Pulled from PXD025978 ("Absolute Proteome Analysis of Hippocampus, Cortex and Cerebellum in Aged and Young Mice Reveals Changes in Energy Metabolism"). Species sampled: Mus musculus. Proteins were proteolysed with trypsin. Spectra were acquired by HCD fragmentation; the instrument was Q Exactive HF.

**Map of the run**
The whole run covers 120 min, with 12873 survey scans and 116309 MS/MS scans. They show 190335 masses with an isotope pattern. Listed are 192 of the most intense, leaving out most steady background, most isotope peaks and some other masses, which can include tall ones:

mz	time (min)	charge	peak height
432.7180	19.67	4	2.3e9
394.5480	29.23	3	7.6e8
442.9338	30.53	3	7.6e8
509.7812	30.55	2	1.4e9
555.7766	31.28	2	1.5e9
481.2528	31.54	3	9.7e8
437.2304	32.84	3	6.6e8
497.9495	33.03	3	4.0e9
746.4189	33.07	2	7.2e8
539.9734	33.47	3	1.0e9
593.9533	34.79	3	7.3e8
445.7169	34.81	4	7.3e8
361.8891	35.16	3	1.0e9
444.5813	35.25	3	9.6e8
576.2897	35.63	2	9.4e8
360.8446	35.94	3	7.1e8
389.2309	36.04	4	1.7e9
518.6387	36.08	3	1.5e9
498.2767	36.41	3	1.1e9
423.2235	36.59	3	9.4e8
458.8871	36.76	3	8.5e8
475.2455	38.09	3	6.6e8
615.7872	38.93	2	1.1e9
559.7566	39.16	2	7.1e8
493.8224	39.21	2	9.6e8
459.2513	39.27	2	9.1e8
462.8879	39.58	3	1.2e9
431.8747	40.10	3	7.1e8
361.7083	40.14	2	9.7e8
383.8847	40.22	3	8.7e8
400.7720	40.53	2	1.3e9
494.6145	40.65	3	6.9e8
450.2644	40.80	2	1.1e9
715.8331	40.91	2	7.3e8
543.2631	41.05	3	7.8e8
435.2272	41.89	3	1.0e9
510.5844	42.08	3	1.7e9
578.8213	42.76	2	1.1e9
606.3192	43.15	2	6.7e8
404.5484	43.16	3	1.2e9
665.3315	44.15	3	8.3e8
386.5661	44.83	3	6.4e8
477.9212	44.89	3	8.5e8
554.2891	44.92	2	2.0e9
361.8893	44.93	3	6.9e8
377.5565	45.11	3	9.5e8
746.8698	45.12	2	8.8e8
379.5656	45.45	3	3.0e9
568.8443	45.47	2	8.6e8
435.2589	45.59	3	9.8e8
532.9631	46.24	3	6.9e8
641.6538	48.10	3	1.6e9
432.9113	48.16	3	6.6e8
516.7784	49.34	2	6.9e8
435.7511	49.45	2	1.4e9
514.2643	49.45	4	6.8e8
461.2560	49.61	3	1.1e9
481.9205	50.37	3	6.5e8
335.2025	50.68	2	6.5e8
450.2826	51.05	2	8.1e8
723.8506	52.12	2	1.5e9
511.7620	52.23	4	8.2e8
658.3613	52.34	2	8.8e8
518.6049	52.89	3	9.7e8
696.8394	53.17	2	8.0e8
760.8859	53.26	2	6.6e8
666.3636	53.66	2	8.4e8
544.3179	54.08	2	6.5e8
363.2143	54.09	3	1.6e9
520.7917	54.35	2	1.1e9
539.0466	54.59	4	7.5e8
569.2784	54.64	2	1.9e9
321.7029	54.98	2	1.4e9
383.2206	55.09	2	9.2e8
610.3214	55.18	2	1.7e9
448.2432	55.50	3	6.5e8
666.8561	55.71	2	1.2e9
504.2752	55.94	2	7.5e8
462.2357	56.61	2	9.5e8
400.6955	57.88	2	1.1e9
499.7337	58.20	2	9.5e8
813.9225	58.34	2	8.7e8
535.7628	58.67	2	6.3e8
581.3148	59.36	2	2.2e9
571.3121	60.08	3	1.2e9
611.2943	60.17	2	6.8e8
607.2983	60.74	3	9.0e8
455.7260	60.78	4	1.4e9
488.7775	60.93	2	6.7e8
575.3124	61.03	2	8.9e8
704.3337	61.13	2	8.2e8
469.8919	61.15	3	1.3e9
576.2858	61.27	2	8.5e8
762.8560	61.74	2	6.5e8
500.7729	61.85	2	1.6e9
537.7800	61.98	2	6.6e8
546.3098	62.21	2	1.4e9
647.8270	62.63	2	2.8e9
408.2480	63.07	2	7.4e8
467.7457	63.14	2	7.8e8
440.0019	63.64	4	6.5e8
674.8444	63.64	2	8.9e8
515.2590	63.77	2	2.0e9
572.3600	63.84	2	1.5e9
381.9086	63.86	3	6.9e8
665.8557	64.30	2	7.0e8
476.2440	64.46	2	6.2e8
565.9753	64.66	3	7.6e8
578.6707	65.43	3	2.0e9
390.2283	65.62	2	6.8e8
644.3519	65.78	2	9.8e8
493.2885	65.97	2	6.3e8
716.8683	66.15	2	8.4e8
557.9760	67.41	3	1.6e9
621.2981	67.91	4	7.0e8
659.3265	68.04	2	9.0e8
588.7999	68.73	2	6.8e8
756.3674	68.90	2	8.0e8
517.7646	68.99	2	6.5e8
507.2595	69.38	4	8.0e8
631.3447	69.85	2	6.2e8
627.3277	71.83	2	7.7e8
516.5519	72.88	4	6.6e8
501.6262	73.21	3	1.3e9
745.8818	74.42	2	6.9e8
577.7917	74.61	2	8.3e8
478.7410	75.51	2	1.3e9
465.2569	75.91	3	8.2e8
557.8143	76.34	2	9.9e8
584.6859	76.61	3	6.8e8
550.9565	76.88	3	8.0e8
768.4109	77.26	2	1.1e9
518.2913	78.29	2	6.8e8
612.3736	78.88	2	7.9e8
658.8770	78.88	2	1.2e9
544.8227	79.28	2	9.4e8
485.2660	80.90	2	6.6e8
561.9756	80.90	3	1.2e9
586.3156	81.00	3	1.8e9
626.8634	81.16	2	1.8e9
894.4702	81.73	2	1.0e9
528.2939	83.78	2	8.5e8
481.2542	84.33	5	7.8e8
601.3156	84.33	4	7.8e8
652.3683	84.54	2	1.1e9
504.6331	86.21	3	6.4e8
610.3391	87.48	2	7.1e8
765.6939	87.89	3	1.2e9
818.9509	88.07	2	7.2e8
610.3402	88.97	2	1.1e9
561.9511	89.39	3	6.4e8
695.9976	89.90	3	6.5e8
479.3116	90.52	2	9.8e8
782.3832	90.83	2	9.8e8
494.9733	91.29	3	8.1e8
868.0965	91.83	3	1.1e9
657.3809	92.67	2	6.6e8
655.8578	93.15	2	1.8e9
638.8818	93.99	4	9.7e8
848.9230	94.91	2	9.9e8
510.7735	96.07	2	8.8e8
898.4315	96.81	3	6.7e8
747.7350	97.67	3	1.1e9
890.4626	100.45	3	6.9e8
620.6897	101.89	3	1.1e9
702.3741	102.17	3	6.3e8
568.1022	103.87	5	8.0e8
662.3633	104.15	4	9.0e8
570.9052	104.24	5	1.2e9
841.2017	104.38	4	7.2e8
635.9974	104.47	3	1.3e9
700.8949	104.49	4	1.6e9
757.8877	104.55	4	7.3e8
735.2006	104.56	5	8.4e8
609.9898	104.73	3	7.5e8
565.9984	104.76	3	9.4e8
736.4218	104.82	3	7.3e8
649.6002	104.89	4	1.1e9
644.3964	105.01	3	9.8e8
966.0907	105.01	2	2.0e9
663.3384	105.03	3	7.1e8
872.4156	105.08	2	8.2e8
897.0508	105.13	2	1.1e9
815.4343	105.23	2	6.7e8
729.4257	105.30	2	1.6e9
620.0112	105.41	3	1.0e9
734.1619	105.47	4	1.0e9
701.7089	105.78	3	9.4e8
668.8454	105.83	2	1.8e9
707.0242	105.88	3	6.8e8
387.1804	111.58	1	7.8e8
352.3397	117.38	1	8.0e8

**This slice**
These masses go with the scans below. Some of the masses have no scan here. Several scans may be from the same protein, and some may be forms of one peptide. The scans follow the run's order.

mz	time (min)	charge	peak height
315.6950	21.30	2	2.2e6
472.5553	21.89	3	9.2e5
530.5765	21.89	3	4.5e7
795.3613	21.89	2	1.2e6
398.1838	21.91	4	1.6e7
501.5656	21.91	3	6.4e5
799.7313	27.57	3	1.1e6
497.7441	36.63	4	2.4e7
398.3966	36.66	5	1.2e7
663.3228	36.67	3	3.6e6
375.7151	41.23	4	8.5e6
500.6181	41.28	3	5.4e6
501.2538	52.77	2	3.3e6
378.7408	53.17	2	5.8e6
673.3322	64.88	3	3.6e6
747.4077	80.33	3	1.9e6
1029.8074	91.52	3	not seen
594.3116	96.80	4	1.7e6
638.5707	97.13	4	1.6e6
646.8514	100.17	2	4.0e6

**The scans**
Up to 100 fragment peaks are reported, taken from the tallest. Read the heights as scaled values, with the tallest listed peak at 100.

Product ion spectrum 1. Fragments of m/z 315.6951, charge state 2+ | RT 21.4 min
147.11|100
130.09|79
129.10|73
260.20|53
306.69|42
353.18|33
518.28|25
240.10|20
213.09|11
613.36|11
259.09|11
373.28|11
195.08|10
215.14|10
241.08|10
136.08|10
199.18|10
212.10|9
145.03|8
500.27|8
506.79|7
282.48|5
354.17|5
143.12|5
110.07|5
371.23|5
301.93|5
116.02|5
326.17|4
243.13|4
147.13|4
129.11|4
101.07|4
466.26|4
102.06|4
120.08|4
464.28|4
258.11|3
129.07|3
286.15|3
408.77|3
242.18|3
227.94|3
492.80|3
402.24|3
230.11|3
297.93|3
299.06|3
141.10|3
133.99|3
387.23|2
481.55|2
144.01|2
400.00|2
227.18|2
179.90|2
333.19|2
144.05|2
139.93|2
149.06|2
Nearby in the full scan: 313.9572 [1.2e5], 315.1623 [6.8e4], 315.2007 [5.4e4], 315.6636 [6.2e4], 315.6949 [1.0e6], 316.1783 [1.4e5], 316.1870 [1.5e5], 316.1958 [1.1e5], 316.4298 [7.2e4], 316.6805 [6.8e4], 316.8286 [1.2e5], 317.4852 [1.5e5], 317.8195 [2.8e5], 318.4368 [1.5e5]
Best hit: unidentified

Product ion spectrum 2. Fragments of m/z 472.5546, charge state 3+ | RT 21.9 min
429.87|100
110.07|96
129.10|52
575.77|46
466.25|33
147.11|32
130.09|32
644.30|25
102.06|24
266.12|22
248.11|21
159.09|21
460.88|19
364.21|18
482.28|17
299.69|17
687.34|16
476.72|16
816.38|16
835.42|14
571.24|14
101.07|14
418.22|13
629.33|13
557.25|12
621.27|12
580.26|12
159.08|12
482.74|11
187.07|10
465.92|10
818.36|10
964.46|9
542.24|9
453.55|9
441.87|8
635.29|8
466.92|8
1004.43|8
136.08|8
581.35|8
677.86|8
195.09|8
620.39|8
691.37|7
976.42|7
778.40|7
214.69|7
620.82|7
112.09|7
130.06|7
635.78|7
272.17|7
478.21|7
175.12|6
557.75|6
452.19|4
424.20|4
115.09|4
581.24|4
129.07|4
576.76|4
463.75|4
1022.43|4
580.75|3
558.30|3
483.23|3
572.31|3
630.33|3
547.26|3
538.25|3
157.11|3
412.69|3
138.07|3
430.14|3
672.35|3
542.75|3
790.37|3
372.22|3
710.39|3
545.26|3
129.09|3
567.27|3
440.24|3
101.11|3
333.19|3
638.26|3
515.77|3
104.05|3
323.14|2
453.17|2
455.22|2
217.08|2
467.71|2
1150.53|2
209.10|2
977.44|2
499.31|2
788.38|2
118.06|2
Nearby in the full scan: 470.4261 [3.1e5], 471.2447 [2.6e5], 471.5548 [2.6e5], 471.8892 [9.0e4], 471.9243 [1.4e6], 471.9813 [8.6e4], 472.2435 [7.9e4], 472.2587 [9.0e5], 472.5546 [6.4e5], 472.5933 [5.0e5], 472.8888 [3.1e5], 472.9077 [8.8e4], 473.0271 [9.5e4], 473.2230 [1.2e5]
Best hit: GAHGEEGSARMWK - near certain, 99%
From: Cytochrome c oxidase subunit 6A1, mitochondrial (Cox6a1, P43024)
Explained peaks:
a2	101.07
imm. K	101.11
imm. E	102.06
imm. M	104.05
imm. H	110.07
imm. R-NH3	112.09
b2	129.07
y1-H2O	129.10
y1-NH3	130.09
y1	147.11
internal SA	159.08
imm. W	159.09
internal GE	187.07
internal HG	195.09
internal AH	209.10
b3-H2O	248.11
b3	266.12
b4	323.14
y2	333.19
y7²⁺	418.22
a5	424.20
y11³⁺	429.87
b5	452.19
internal HGEE	453.17
y12³⁺	453.55
b10-H2O²⁺	467.71
b10²⁺	476.72
y8²⁺	482.74
y9-H2O²⁺	538.25
b11²⁺	542.24
y9²⁺	547.26
y10²⁺	575.77
b6	581.24
y11-H2O²⁺	635.29
y11-NH3²⁺	635.78
b7	638.26
y11²⁺	644.30
y5	691.37
y6	778.40
y7	835.42
y8	964.46
y10	1150.53

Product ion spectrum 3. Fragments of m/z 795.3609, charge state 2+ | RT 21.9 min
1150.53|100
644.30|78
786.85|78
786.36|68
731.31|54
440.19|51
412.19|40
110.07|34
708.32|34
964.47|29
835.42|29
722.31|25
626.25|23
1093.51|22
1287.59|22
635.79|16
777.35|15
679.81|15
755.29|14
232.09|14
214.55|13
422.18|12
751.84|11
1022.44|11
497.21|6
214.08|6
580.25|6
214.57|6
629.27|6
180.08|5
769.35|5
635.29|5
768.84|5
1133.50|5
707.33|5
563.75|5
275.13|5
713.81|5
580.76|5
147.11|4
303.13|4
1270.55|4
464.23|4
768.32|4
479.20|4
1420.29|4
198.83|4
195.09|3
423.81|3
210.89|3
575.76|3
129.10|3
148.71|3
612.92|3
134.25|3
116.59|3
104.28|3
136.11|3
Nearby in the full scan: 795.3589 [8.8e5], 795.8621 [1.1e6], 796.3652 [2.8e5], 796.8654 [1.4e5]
Relative to scan 2, this peptide measures about 174.07 Da heavier. The two peak together, so the shorter may have broken off the longer in the ion source. The peaks in common include that scan's y1, y7, y8, y10, y10²⁺ and y11²⁺. Moved by the same mass: that scan's b2 to 303.13 (b4 here), b3 to 440.19 (b5 here), b4 to 497.21 (b6 here), b5 to 626.25 (b7 here), b6 to 755.29 (b8 here).
Best hit: SSGAHGEEGSARMWK - near certain, 99%
From: Cytochrome c oxidase subunit 6A1, mitochondrial (Cox6a1, P43024)
Explained peaks:
imm. H	110.07
y1-H2O	129.10
y1	147.11
internal HG	195.09
b3-H2O	214.08
b3	232.09
a4	275.13
b4	303.13
a5	412.19
b5-H2O	422.18
b5	440.19
y3	464.23
b6-H2O	479.20
b6	497.21
b12²⁺	563.75
y10²⁺	575.76
b7	626.25
b13²⁺	629.27
y11-H2O²⁺	635.29
y11-NH3²⁺	635.79
y11²⁺	644.30
y12²⁺	679.81
y13²⁺	708.32
b14²⁺	722.31
y14²⁺	751.84
b8	755.29
precursor-H2O²⁺	786.36
precursor-NH3²⁺	786.85
y7	835.42
y8	964.47
y9	1093.51
y10-NH3	1133.50
y10	1150.53
y11-NH3	1270.55
y11	1287.59

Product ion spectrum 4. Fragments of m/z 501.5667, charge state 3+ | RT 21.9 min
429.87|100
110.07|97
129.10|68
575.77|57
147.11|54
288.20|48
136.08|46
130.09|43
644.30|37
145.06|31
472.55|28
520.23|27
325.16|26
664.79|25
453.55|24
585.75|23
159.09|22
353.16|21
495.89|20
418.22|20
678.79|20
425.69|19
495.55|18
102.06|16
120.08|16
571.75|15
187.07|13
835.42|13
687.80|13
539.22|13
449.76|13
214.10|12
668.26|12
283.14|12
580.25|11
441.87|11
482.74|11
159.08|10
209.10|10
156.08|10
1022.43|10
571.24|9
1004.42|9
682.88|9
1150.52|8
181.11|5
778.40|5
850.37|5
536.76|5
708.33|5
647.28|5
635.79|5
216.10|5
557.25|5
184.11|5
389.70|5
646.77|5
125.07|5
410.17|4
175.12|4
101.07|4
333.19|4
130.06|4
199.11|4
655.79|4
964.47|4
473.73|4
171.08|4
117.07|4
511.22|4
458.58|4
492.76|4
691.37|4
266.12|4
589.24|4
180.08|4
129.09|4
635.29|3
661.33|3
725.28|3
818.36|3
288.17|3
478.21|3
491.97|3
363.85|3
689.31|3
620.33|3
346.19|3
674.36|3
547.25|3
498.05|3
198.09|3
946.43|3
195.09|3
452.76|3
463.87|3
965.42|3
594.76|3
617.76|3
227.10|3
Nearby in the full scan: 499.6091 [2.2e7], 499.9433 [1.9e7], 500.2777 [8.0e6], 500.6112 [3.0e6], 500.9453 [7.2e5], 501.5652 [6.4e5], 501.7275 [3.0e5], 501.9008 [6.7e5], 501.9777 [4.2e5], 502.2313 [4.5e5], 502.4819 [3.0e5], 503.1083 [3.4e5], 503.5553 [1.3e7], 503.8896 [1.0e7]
Against scan 3, the neutral mass is about 87.03 Da lighter. The two peak together, so the shorter may have broken off the longer in the ion source. Shared peaks include that scan's y1, y7, y8, y10, y10²⁺, y11²⁺ and y13²⁺. Moved by the same mass: scan 3's b3 to 145.06 (b2 here), b4 to 216.10 (b3 here), b5 to 353.16 (b4 here), b6 to 410.17 (b5 here), b7 to 539.22 (b6 here).
Best hit: SGAHGEEGSARMWK - near certain, 99%
From: Cytochrome c oxidase subunit 6A1, mitochondrial (Cox6a1, P43024)
Explained peaks:
imm. E	102.06
imm. H	110.07
a2	117.07
y1-H2O	129.10
y1-NH3	130.09
b2	145.06
y1	147.11
internal SA	159.08
imm. W	159.09
internal AH-CO	181.11
internal GE	187.07
internal HG	195.09
b3-H2O	198.09
internal AH	209.10
b3	216.10
internal GAH	266.12
a4	325.16
y2	333.19
y5²⁺	346.19
b4	353.16
y6²⁺	389.70
b5	410.17
y7²⁺	418.22
y11³⁺	429.87
y12³⁺	453.55
y13³⁺	472.55
y8-H2O²⁺	473.73
y8²⁺	482.74
precursor-H2O³⁺	495.55
precursor-NH3³⁺	495.89
b11-H2O²⁺	511.22
b11²⁺	520.23
b6	539.22
y9²⁺	547.25
y10²⁺	575.77
b12²⁺	585.75
y4	620.33
y11-H2O²⁺	635.29
y11-NH3²⁺	635.79
y11²⁺	644.30
b7	668.26
y5-NH3	674.36
b13²⁺	678.79
y5	691.37
y13²⁺	708.33
b8	725.28
y6	778.40
y7	835.42
y8	964.47
b11-NH3	1022.43
y10	1150.52

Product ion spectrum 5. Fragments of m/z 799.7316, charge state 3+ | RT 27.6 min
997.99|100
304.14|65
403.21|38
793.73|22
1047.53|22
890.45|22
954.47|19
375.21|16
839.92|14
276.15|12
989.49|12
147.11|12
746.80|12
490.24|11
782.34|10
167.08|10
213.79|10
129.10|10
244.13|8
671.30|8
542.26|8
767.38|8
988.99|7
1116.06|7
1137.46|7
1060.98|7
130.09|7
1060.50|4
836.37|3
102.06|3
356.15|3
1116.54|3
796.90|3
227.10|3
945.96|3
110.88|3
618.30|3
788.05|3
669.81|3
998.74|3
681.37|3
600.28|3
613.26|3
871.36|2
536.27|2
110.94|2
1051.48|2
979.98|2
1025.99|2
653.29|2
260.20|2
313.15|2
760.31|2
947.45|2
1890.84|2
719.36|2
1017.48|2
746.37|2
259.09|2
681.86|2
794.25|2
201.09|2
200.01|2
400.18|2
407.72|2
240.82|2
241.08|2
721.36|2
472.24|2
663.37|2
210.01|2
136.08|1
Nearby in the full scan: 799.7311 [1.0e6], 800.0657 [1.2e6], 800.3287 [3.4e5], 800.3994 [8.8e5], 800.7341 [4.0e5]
Best hit: none found

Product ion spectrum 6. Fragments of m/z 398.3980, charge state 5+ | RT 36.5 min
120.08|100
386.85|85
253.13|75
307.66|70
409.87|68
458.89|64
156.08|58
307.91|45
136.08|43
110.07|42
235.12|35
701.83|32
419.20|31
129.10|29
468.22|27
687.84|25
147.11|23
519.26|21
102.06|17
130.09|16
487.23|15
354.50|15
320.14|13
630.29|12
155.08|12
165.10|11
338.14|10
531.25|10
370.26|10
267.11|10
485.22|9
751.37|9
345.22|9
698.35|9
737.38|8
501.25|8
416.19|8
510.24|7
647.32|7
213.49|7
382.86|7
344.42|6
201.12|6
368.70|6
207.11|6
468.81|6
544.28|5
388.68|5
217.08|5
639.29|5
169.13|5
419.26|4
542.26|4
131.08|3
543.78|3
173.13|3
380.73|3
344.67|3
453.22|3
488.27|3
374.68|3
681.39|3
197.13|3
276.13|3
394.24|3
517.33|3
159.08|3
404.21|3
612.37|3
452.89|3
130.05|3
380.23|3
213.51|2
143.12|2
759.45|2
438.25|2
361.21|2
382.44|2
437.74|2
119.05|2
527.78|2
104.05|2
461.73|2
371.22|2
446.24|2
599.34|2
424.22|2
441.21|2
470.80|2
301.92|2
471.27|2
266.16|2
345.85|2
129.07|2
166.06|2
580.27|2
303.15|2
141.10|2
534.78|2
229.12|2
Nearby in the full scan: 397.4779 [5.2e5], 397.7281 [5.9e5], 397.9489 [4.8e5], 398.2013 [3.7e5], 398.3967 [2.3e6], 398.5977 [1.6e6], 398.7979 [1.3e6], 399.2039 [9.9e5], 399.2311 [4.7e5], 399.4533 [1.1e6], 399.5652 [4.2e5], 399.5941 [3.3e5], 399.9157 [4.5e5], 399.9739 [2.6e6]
Best hit: SRHEEHERPPFVAYPH - near certain, 99%
From: Cytochrome c oxidase subunit 6A1, mitochondrial (Cox6a1, P43024)
Explained peaks:
imm. E	102.06
imm. H	110.07
imm. F	120.08
imm. Y	136.08
y1	156.08
y2-H2O	235.12
y2	253.13
internal HE	267.11
b8³⁺	354.50
b9³⁺	386.85
b6²⁺	388.68
y3	416.19
b10³⁺	419.20
b11³⁺	468.22
y4	487.23
b12³⁺	501.25
b4	510.24
b8²⁺	531.25
b5	639.29
b11²⁺	701.83
b12²⁺	751.37

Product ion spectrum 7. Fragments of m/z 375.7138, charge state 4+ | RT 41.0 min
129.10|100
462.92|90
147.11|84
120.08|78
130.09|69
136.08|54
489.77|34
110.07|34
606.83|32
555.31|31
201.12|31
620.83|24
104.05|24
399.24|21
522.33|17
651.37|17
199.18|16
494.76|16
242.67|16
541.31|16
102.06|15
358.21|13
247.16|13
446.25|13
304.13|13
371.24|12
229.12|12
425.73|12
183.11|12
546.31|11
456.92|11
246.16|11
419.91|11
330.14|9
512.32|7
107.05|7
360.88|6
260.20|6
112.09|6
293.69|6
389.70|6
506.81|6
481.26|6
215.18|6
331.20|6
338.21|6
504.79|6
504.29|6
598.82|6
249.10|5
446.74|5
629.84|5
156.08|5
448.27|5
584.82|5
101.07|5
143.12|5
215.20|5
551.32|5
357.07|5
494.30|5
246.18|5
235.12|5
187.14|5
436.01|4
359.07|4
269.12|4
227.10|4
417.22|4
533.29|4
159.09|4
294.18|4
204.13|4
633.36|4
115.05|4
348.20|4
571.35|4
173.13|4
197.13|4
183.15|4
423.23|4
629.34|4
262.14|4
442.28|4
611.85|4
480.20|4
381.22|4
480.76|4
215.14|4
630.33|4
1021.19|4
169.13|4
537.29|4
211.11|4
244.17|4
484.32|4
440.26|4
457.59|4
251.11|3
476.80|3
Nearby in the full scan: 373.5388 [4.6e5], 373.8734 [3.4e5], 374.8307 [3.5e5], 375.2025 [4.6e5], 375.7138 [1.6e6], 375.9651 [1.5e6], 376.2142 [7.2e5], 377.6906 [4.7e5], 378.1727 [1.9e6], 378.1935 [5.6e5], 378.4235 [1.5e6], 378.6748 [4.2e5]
Best hit: IERLPLERNTMK - near certain, 99%
From: Nidogen-1 (Nid1, P10493)
Explained peaks:
imm. E	102.06
imm. M	104.05
imm. R-NH3	112.09
y1-H2O	129.10
y1-NH3	130.09
y1	147.11
a2	215.14
a3	371.24
b3-H2O	381.22
y6²⁺	389.70
b3	399.24
y10³⁺	419.91
y7²⁺	446.25
y11³⁺	462.92
b4-H2O	494.30
y8²⁺	494.76
b4	512.32
y9²⁺	551.32
b10²⁺	611.85

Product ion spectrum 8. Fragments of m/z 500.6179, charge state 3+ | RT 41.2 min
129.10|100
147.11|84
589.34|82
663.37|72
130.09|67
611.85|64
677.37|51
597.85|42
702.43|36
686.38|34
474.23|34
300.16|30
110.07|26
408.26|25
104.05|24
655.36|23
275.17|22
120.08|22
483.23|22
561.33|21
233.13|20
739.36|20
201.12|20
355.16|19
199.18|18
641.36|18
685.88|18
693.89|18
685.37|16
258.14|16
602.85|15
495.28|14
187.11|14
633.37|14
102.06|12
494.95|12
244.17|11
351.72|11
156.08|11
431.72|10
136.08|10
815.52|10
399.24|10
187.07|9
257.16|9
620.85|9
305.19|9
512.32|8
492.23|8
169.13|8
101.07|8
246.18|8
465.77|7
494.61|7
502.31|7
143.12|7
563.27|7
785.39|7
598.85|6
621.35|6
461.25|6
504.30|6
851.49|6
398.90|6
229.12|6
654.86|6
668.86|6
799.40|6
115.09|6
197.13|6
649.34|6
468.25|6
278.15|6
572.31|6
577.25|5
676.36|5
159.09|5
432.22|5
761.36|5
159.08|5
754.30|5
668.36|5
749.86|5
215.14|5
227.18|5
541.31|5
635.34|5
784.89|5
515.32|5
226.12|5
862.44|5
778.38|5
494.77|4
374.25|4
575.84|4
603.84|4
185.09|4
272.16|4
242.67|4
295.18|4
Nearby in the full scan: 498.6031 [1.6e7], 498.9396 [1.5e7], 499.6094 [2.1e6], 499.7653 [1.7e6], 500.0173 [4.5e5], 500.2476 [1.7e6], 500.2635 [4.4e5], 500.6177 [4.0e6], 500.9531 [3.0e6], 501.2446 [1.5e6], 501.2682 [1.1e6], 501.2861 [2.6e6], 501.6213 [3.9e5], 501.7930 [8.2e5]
The same neutral mass as scan 7, at another charge and at about the same time. Recurring here: scan 7's b3, b4, b10²⁺, y1 and y8²⁺.
Best hit: IERLPLERNTMK - near certain, 99%
From: Nidogen-1 (Nid1, P10493)
Explained peaks:
imm. E	102.06
imm. M	104.05
y1-H2O	129.10
y1-NH3	130.09
y1	147.11
a2	215.14
y2	278.15
b5²⁺	305.19
b3	399.24
precursor-H2O³⁺	494.61
y8²⁺	494.77
precursor-NH3³⁺	494.95
precursor-NH3³⁺ iso1	495.28
b8²⁺	504.30
b4	512.32
b9²⁺	561.33
b10-H2O²⁺	602.85
b10²⁺	611.85
y10-NH3²⁺	620.85
y5	649.34
b11-H2O²⁺	668.36
b11-NH3²⁺	668.86
b11²⁺	677.37
y11-NH3²⁺	685.37
y11-NH3²⁺ iso1	685.88
y11²⁺	693.89
y6-NH3	761.36
y6	778.38
b7	851.49

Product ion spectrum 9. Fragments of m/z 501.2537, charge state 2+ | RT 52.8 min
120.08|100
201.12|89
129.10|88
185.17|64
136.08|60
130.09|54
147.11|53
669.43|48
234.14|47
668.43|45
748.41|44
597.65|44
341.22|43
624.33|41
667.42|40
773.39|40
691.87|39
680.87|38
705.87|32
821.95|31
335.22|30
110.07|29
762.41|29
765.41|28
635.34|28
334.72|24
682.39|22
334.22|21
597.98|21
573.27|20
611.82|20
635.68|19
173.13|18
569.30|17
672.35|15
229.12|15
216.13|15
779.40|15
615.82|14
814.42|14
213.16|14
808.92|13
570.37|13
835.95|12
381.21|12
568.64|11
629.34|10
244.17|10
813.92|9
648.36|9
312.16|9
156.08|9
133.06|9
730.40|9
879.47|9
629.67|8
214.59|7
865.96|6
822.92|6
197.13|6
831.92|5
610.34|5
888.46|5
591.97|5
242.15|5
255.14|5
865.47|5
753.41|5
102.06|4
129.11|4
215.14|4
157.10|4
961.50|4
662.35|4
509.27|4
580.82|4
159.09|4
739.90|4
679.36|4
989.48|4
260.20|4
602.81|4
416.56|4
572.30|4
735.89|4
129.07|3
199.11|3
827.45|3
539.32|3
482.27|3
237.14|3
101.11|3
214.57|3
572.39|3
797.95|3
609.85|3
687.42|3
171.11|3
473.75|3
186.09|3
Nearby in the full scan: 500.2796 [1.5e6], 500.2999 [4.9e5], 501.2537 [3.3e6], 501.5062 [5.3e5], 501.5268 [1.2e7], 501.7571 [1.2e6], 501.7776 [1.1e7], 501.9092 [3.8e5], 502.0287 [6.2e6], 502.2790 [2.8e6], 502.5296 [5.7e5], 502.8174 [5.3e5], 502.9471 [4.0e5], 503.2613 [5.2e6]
Best hit: DITVCEPPK - toss-up, 50%; or DLTVCEPPK - toss-up, 50%
The sequence fits with Ile and with Leu.
From: Protein LSM14 homolog B (Lsm14b, Q8CGC4) (or a close relative)
Explained peaks, taking the likeliest candidate:
imm. K	101.11
imm. E	102.06
y1-H2O	129.10
y1-NH3	130.09
y1	147.11
a2	201.12
b2	229.12
y2	244.17
b3-H2O	312.16
y3	341.22
y5	573.27
y7	773.39

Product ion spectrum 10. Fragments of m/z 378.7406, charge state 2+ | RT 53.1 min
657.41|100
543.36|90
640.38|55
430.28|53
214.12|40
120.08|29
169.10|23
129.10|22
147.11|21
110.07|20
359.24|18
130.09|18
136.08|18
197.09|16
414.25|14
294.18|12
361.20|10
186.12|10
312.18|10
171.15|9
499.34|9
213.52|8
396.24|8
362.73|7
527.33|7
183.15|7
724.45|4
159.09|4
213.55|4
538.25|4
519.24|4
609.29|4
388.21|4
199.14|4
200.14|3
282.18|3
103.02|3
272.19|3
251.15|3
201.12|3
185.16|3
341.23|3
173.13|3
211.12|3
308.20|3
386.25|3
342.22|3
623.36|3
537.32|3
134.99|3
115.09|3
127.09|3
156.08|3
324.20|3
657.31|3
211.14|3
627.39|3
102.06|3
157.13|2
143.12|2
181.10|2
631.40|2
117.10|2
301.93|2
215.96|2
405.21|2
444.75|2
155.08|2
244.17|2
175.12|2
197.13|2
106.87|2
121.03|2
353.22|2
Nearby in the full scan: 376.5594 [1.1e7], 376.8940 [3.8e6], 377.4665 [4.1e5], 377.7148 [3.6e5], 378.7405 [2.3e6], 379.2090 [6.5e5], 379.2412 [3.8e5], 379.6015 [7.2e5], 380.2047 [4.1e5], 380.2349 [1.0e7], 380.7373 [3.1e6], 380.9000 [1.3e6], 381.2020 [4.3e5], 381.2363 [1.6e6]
Best hit: VNLALAR - near certain, 98%
From: Protein Shroom1 (Shroom1, Q5SX79)
Explained peaks:
y1	175.12
a2	186.12
b2-NH3	197.09
b2	214.12
y3-H2O	341.23
y3-NH3	342.22
y3	359.24
y4	430.28
y5	543.36
y6-NH3	640.38
y6	657.41

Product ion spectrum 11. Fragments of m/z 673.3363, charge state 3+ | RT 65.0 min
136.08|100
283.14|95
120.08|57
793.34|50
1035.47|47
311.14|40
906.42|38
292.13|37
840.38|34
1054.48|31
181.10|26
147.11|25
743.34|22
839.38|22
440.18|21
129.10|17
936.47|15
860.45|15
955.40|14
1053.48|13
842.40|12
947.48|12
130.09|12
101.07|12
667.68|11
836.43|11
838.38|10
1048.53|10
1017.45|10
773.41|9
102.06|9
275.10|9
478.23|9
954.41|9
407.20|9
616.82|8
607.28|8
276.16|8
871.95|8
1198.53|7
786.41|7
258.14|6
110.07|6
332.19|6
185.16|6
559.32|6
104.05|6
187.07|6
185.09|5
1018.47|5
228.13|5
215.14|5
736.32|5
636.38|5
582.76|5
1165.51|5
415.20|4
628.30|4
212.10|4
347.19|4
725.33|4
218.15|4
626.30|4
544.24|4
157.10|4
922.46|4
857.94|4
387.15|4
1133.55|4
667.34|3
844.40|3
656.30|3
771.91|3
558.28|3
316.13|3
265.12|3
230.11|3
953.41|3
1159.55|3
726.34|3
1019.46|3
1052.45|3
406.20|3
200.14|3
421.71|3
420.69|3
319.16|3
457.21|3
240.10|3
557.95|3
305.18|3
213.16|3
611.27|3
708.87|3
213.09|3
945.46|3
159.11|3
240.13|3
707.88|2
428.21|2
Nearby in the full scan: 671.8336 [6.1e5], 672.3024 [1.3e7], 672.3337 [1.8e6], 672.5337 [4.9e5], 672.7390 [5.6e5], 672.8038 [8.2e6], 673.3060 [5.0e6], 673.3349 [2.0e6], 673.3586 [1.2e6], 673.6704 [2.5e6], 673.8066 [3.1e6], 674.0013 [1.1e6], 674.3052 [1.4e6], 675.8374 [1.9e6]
Best hit: SPMVEQAVQTSSVDNLNAK - near certain, 99%
From: Protein LSM14 homolog B (Lsm14b, Q8CGC4)
Explained peaks:
imm. Q	101.07
imm. E	102.06
imm. M	104.05
y1-H2O	129.10
y1-NH3	130.09
y1	147.11
a2	157.10
b2	185.09
y2-H2O	200.14
y2	218.15
b3	316.13
y3	332.19
b4	415.20
b5	544.24
y5	559.32
b7-H2O	725.33
b7	743.34
y7	773.41
b8	842.40
y8	860.45
y9	947.48
y10	1048.53
b10-NH3	1054.48
y11-NH3	1159.55
Probable second peptide in the scan: FYELGEEAMEK, 2+, precursor 673.30. Ions: y2 276.16, b2 311.14, y3 407.20, b3 440.18, y4 478.23, y5 607.28, y6 736.32, y7 793.34, y8 906.42, y9 1035.47, y10 1198.53

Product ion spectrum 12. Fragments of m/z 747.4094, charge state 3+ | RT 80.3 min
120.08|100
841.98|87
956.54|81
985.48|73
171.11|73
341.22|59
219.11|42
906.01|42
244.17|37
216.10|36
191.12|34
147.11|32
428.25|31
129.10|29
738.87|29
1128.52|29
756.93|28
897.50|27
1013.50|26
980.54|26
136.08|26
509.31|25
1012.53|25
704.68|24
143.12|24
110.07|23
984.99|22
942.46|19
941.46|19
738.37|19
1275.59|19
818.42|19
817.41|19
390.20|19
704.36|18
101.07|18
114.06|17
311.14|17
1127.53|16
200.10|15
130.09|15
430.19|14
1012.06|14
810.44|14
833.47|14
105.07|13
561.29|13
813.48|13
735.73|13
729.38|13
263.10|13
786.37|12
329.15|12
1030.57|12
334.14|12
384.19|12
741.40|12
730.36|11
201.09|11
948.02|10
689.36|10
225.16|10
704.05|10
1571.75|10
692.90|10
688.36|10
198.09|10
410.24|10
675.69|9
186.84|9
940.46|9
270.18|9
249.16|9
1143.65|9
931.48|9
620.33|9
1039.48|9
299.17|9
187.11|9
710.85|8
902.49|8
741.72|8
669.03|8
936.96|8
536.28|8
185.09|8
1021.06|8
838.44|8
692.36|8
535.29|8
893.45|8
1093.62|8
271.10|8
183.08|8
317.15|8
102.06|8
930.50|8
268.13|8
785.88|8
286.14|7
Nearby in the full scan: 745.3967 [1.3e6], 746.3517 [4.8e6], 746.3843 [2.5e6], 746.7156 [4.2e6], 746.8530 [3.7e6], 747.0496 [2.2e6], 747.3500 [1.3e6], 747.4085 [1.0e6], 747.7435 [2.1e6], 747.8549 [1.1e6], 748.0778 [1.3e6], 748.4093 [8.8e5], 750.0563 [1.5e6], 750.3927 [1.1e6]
Best hit: (ac)-ASQTQGIQQLLQAEKRAAEK - near certain, 99%
From: V-type proton ATPase subunit G 2 (Atp6v1g2, Q9WTT4)
Explained peaks:
imm. Q	101.07
imm. E	102.06
b1	114.06
y1-H2O	129.10
y1-NH3	130.09
y1	147.11
b2-H2O	183.08
b2	201.09
internal QGI	299.17
b3-H2O	311.14
internal SQT	317.15
b3	329.15
b4	430.19
y12²⁺	692.90
precursor-H2O³⁺	741.40
precursor-NH3³⁺	741.72
y13²⁺	756.93
y14²⁺	813.48
y15-NH3²⁺	833.47
y15²⁺	841.98
y16-NH3²⁺	897.50
y16²⁺	906.01
y17-NH3²⁺	948.02
y17²⁺	956.54
y18-NH3²⁺	1012.06
y9	1030.57
y10	1143.65

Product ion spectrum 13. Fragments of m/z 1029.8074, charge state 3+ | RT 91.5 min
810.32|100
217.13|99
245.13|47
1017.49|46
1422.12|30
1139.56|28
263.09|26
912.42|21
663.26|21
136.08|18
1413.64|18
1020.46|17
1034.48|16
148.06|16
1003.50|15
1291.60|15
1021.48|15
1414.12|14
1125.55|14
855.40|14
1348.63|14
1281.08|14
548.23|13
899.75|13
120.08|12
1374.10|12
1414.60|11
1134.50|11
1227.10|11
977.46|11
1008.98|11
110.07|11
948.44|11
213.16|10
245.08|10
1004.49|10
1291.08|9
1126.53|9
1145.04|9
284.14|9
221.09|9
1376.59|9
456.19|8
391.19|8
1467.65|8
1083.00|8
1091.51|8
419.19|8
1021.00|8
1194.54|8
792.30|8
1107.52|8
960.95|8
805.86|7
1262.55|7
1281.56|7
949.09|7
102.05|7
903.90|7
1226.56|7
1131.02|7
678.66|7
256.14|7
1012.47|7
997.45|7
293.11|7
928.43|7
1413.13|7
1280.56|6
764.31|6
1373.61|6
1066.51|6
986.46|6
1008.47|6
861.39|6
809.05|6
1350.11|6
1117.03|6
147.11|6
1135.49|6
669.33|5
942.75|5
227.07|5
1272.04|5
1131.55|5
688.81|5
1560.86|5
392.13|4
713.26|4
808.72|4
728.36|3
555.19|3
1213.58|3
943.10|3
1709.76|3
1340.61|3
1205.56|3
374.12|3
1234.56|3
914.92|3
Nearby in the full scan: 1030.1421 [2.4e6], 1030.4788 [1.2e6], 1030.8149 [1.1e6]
Best hit: PFPWGDGNHTLFHNPHVNPLPTGYEDE - near certain, 99%
From: Cytochrome c oxidase subunit 6A1, mitochondrial (Cox6a1, P43024)
Explained peaks:
imm. E	102.05
imm. H	110.07
imm. F	120.08
imm. Y	136.08
y1	148.06
a2	217.13
internal GY	221.09
y2-H2O	245.08
b2	245.13
internal PW-CO	256.14
y2	263.09
internal PW	284.14
internal YE	293.11
y3-H2O	374.12
y3	392.13
internal PTGY	419.19
internal PWGD	456.19
internal PTGYE	548.23
y4	555.19
internal PTGYED	663.26
y6	713.26
y7-H2O	792.30
y7	810.32
b17²⁺	977.46
y26³⁺	997.45
y9	1020.46
b18²⁺	1034.48
b19²⁺	1083.00
b20-NH3²⁺	1131.02
y10	1134.50
b20²⁺	1139.56
y21²⁺	1194.54
b11-NH3	1205.56
y23²⁺	1280.56
b24²⁺	1348.63
y24²⁺	1373.61
y24²⁺ iso1	1374.10
y25-H2O²⁺	1413.13
y25-NH3²⁺	1413.64
y25²⁺	1422.12
y13	1467.65

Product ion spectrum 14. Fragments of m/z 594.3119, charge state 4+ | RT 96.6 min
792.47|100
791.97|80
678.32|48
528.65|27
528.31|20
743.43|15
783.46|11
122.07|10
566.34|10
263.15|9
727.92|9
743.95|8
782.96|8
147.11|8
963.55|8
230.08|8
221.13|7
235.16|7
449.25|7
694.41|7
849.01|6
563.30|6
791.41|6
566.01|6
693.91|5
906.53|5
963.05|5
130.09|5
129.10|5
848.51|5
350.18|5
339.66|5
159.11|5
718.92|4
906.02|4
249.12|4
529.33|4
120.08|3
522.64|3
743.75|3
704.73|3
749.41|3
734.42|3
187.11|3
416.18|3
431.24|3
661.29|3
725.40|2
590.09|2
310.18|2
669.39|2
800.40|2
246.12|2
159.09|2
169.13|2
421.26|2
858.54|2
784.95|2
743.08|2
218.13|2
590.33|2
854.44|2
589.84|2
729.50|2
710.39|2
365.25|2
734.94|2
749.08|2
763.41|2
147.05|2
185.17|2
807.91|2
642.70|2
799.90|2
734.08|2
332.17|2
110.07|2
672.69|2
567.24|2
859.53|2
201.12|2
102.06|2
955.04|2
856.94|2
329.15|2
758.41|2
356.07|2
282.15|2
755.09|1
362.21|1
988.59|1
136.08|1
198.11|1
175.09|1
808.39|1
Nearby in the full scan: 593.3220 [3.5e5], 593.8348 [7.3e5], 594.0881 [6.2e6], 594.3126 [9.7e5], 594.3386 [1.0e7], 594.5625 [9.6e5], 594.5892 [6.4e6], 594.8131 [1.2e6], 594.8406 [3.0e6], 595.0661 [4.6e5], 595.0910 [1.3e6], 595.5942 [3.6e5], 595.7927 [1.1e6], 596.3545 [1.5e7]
Best hit: no reliable match

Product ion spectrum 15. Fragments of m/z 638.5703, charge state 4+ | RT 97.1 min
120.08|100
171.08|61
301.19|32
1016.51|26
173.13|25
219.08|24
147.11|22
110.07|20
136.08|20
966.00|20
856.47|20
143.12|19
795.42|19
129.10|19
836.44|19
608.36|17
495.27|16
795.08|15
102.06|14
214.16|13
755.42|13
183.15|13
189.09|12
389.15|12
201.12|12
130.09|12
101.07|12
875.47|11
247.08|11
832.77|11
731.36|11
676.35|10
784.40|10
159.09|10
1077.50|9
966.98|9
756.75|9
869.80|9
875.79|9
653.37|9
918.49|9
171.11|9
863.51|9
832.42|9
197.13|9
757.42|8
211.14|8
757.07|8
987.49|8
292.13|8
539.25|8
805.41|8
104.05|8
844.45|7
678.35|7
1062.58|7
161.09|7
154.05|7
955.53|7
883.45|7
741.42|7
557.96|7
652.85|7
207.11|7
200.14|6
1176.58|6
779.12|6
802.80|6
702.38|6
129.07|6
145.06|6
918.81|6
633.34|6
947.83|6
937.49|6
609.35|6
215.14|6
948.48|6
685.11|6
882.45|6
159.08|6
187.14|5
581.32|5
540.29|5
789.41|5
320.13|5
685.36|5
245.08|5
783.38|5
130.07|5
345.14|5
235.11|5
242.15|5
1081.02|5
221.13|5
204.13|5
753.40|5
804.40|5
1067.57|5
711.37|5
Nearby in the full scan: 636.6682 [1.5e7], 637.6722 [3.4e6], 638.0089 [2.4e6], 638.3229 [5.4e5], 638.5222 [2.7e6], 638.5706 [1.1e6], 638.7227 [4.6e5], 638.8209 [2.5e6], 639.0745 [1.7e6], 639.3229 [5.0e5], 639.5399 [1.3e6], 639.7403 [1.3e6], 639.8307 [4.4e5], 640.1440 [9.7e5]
Best hit: N(deam)GFSITGGEFTRQAEVTFLGHPGK - very likely, 95%
From: Nidogen-1 (Nid1, P10493)
Explained peaks:
imm. Q	101.07
imm. E	102.06
imm. H	110.07
imm. F	120.08
y1-H2O	129.10
y1-NH3	130.09
a2	145.06
y1	147.11
y2	204.13
a3	292.13
y3	301.19
b3	320.13
internal TGGE	345.14
b4-H2O	389.15
y5	495.27
y6	608.36
y12-H2O²⁺	633.34
y7	755.42
b22³⁺	783.38
y15²⁺	844.45
y8	856.47
y17²⁺	937.49
y9	955.53
y18²⁺	966.00
y19²⁺	1016.51
y10-NH3	1067.57

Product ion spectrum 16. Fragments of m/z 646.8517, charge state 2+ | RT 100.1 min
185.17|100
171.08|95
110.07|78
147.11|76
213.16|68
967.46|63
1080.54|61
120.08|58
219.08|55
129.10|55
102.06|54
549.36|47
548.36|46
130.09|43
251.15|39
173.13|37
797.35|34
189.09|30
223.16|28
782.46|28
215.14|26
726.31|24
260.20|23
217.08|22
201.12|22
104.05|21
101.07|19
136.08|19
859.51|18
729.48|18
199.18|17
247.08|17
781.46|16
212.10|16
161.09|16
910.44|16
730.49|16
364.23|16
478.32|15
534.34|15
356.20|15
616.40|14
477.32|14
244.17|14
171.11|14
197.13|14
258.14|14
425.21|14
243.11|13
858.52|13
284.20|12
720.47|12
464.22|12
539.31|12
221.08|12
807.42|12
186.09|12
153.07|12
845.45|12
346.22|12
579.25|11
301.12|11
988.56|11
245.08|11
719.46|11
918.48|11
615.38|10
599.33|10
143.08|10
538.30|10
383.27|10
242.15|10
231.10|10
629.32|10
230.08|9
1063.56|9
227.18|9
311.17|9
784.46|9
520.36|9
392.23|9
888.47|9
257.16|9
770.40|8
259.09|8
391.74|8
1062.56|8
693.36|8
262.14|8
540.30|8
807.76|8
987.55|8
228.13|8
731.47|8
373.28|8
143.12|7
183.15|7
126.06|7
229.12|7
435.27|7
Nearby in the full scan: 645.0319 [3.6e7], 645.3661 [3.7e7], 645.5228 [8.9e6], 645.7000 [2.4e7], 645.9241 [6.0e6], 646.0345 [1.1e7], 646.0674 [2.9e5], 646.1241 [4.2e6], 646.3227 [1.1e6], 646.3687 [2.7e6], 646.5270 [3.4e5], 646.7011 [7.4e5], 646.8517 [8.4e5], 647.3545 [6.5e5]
Best hit: VIIGLAFDCVDK - near certain, 99%
From: Nidogen-1 (Nid1, P10493)
Explained peaks:
imm. F	120.08
y1-H2O	129.10
y1-NH3	130.09
y1	147.11
a2	185.17
b2	213.16
internal GLA	242.15
y2	262.14
internal IIG	284.20
b4	383.27
y4	464.22
y5	579.25
y6	726.31
y7	797.35
y8	910.44
y9	967.46
y10	1080.54

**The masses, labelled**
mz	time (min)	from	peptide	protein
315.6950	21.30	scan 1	no label	-
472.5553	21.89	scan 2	GAHGEEGSARMWK	Cox6a1
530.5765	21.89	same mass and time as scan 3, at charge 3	SSGAHGEEGSARMWK	Cox6a1
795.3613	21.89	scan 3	SSGAHGEEGSARMWK	Cox6a1
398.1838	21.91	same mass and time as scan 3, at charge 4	SSGAHGEEGSARMWK	Cox6a1
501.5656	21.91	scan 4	SGAHGEEGSARMWK	Cox6a1
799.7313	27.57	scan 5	no label	-
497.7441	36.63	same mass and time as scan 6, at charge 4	SRHEEHERPPFVAYPH	Cox6a1
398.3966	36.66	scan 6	SRHEEHERPPFVAYPH	Cox6a1
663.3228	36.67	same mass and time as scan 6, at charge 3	SRHEEHERPPFVAYPH	Cox6a1
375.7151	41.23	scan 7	IERLPLERNTMK	Nid1
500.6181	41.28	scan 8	IERLPLERNTMK	Nid1
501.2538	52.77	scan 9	DITVCEPPK (I or L uncertain)	Lsm14b (or a close relative)
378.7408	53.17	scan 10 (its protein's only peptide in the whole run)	VNLALAR	Shroom1 (rests on one peptide)
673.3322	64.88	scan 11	SPMVEQAVQTSSVDNLNAK	Lsm14b
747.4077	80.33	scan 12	(ac)-ASQTQGIQQLLQAEKRAAEK	Atp6v1g2
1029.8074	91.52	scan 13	PFPWGDGNHTLFHNPHVNPLPTGYEDE	Cox6a1
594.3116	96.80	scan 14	no label	-
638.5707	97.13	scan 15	N(deam)GFSITGGEFTRQAEVTFLGHPGK	Nid1
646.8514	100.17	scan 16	VIIGLAFDCVDK	Nid1

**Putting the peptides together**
- Scans 2, 3, 4, 6 and 13: 5 peptides of Cytochrome c oxidase subunit 6A1, mitochondrial (Cox6a1, P43024). These scans cover residues 27-41, 63-78 and 85-111 of its 111 residues.
- Scans 7, 8, 15 and 16: 3 peptides of Nidogen-1 (Nid1, P10493). These scans cover residues 505-528, 952-963 and 977-988 of its 1245 residues.
- Scans 9 and 11: 2 peptides of Protein LSM14 homolog B (Lsm14b, Q8CGC4). These scans cover residues 76-84 and 154-172 of its 385 residues. 1 of the peptides could also come from a close relative.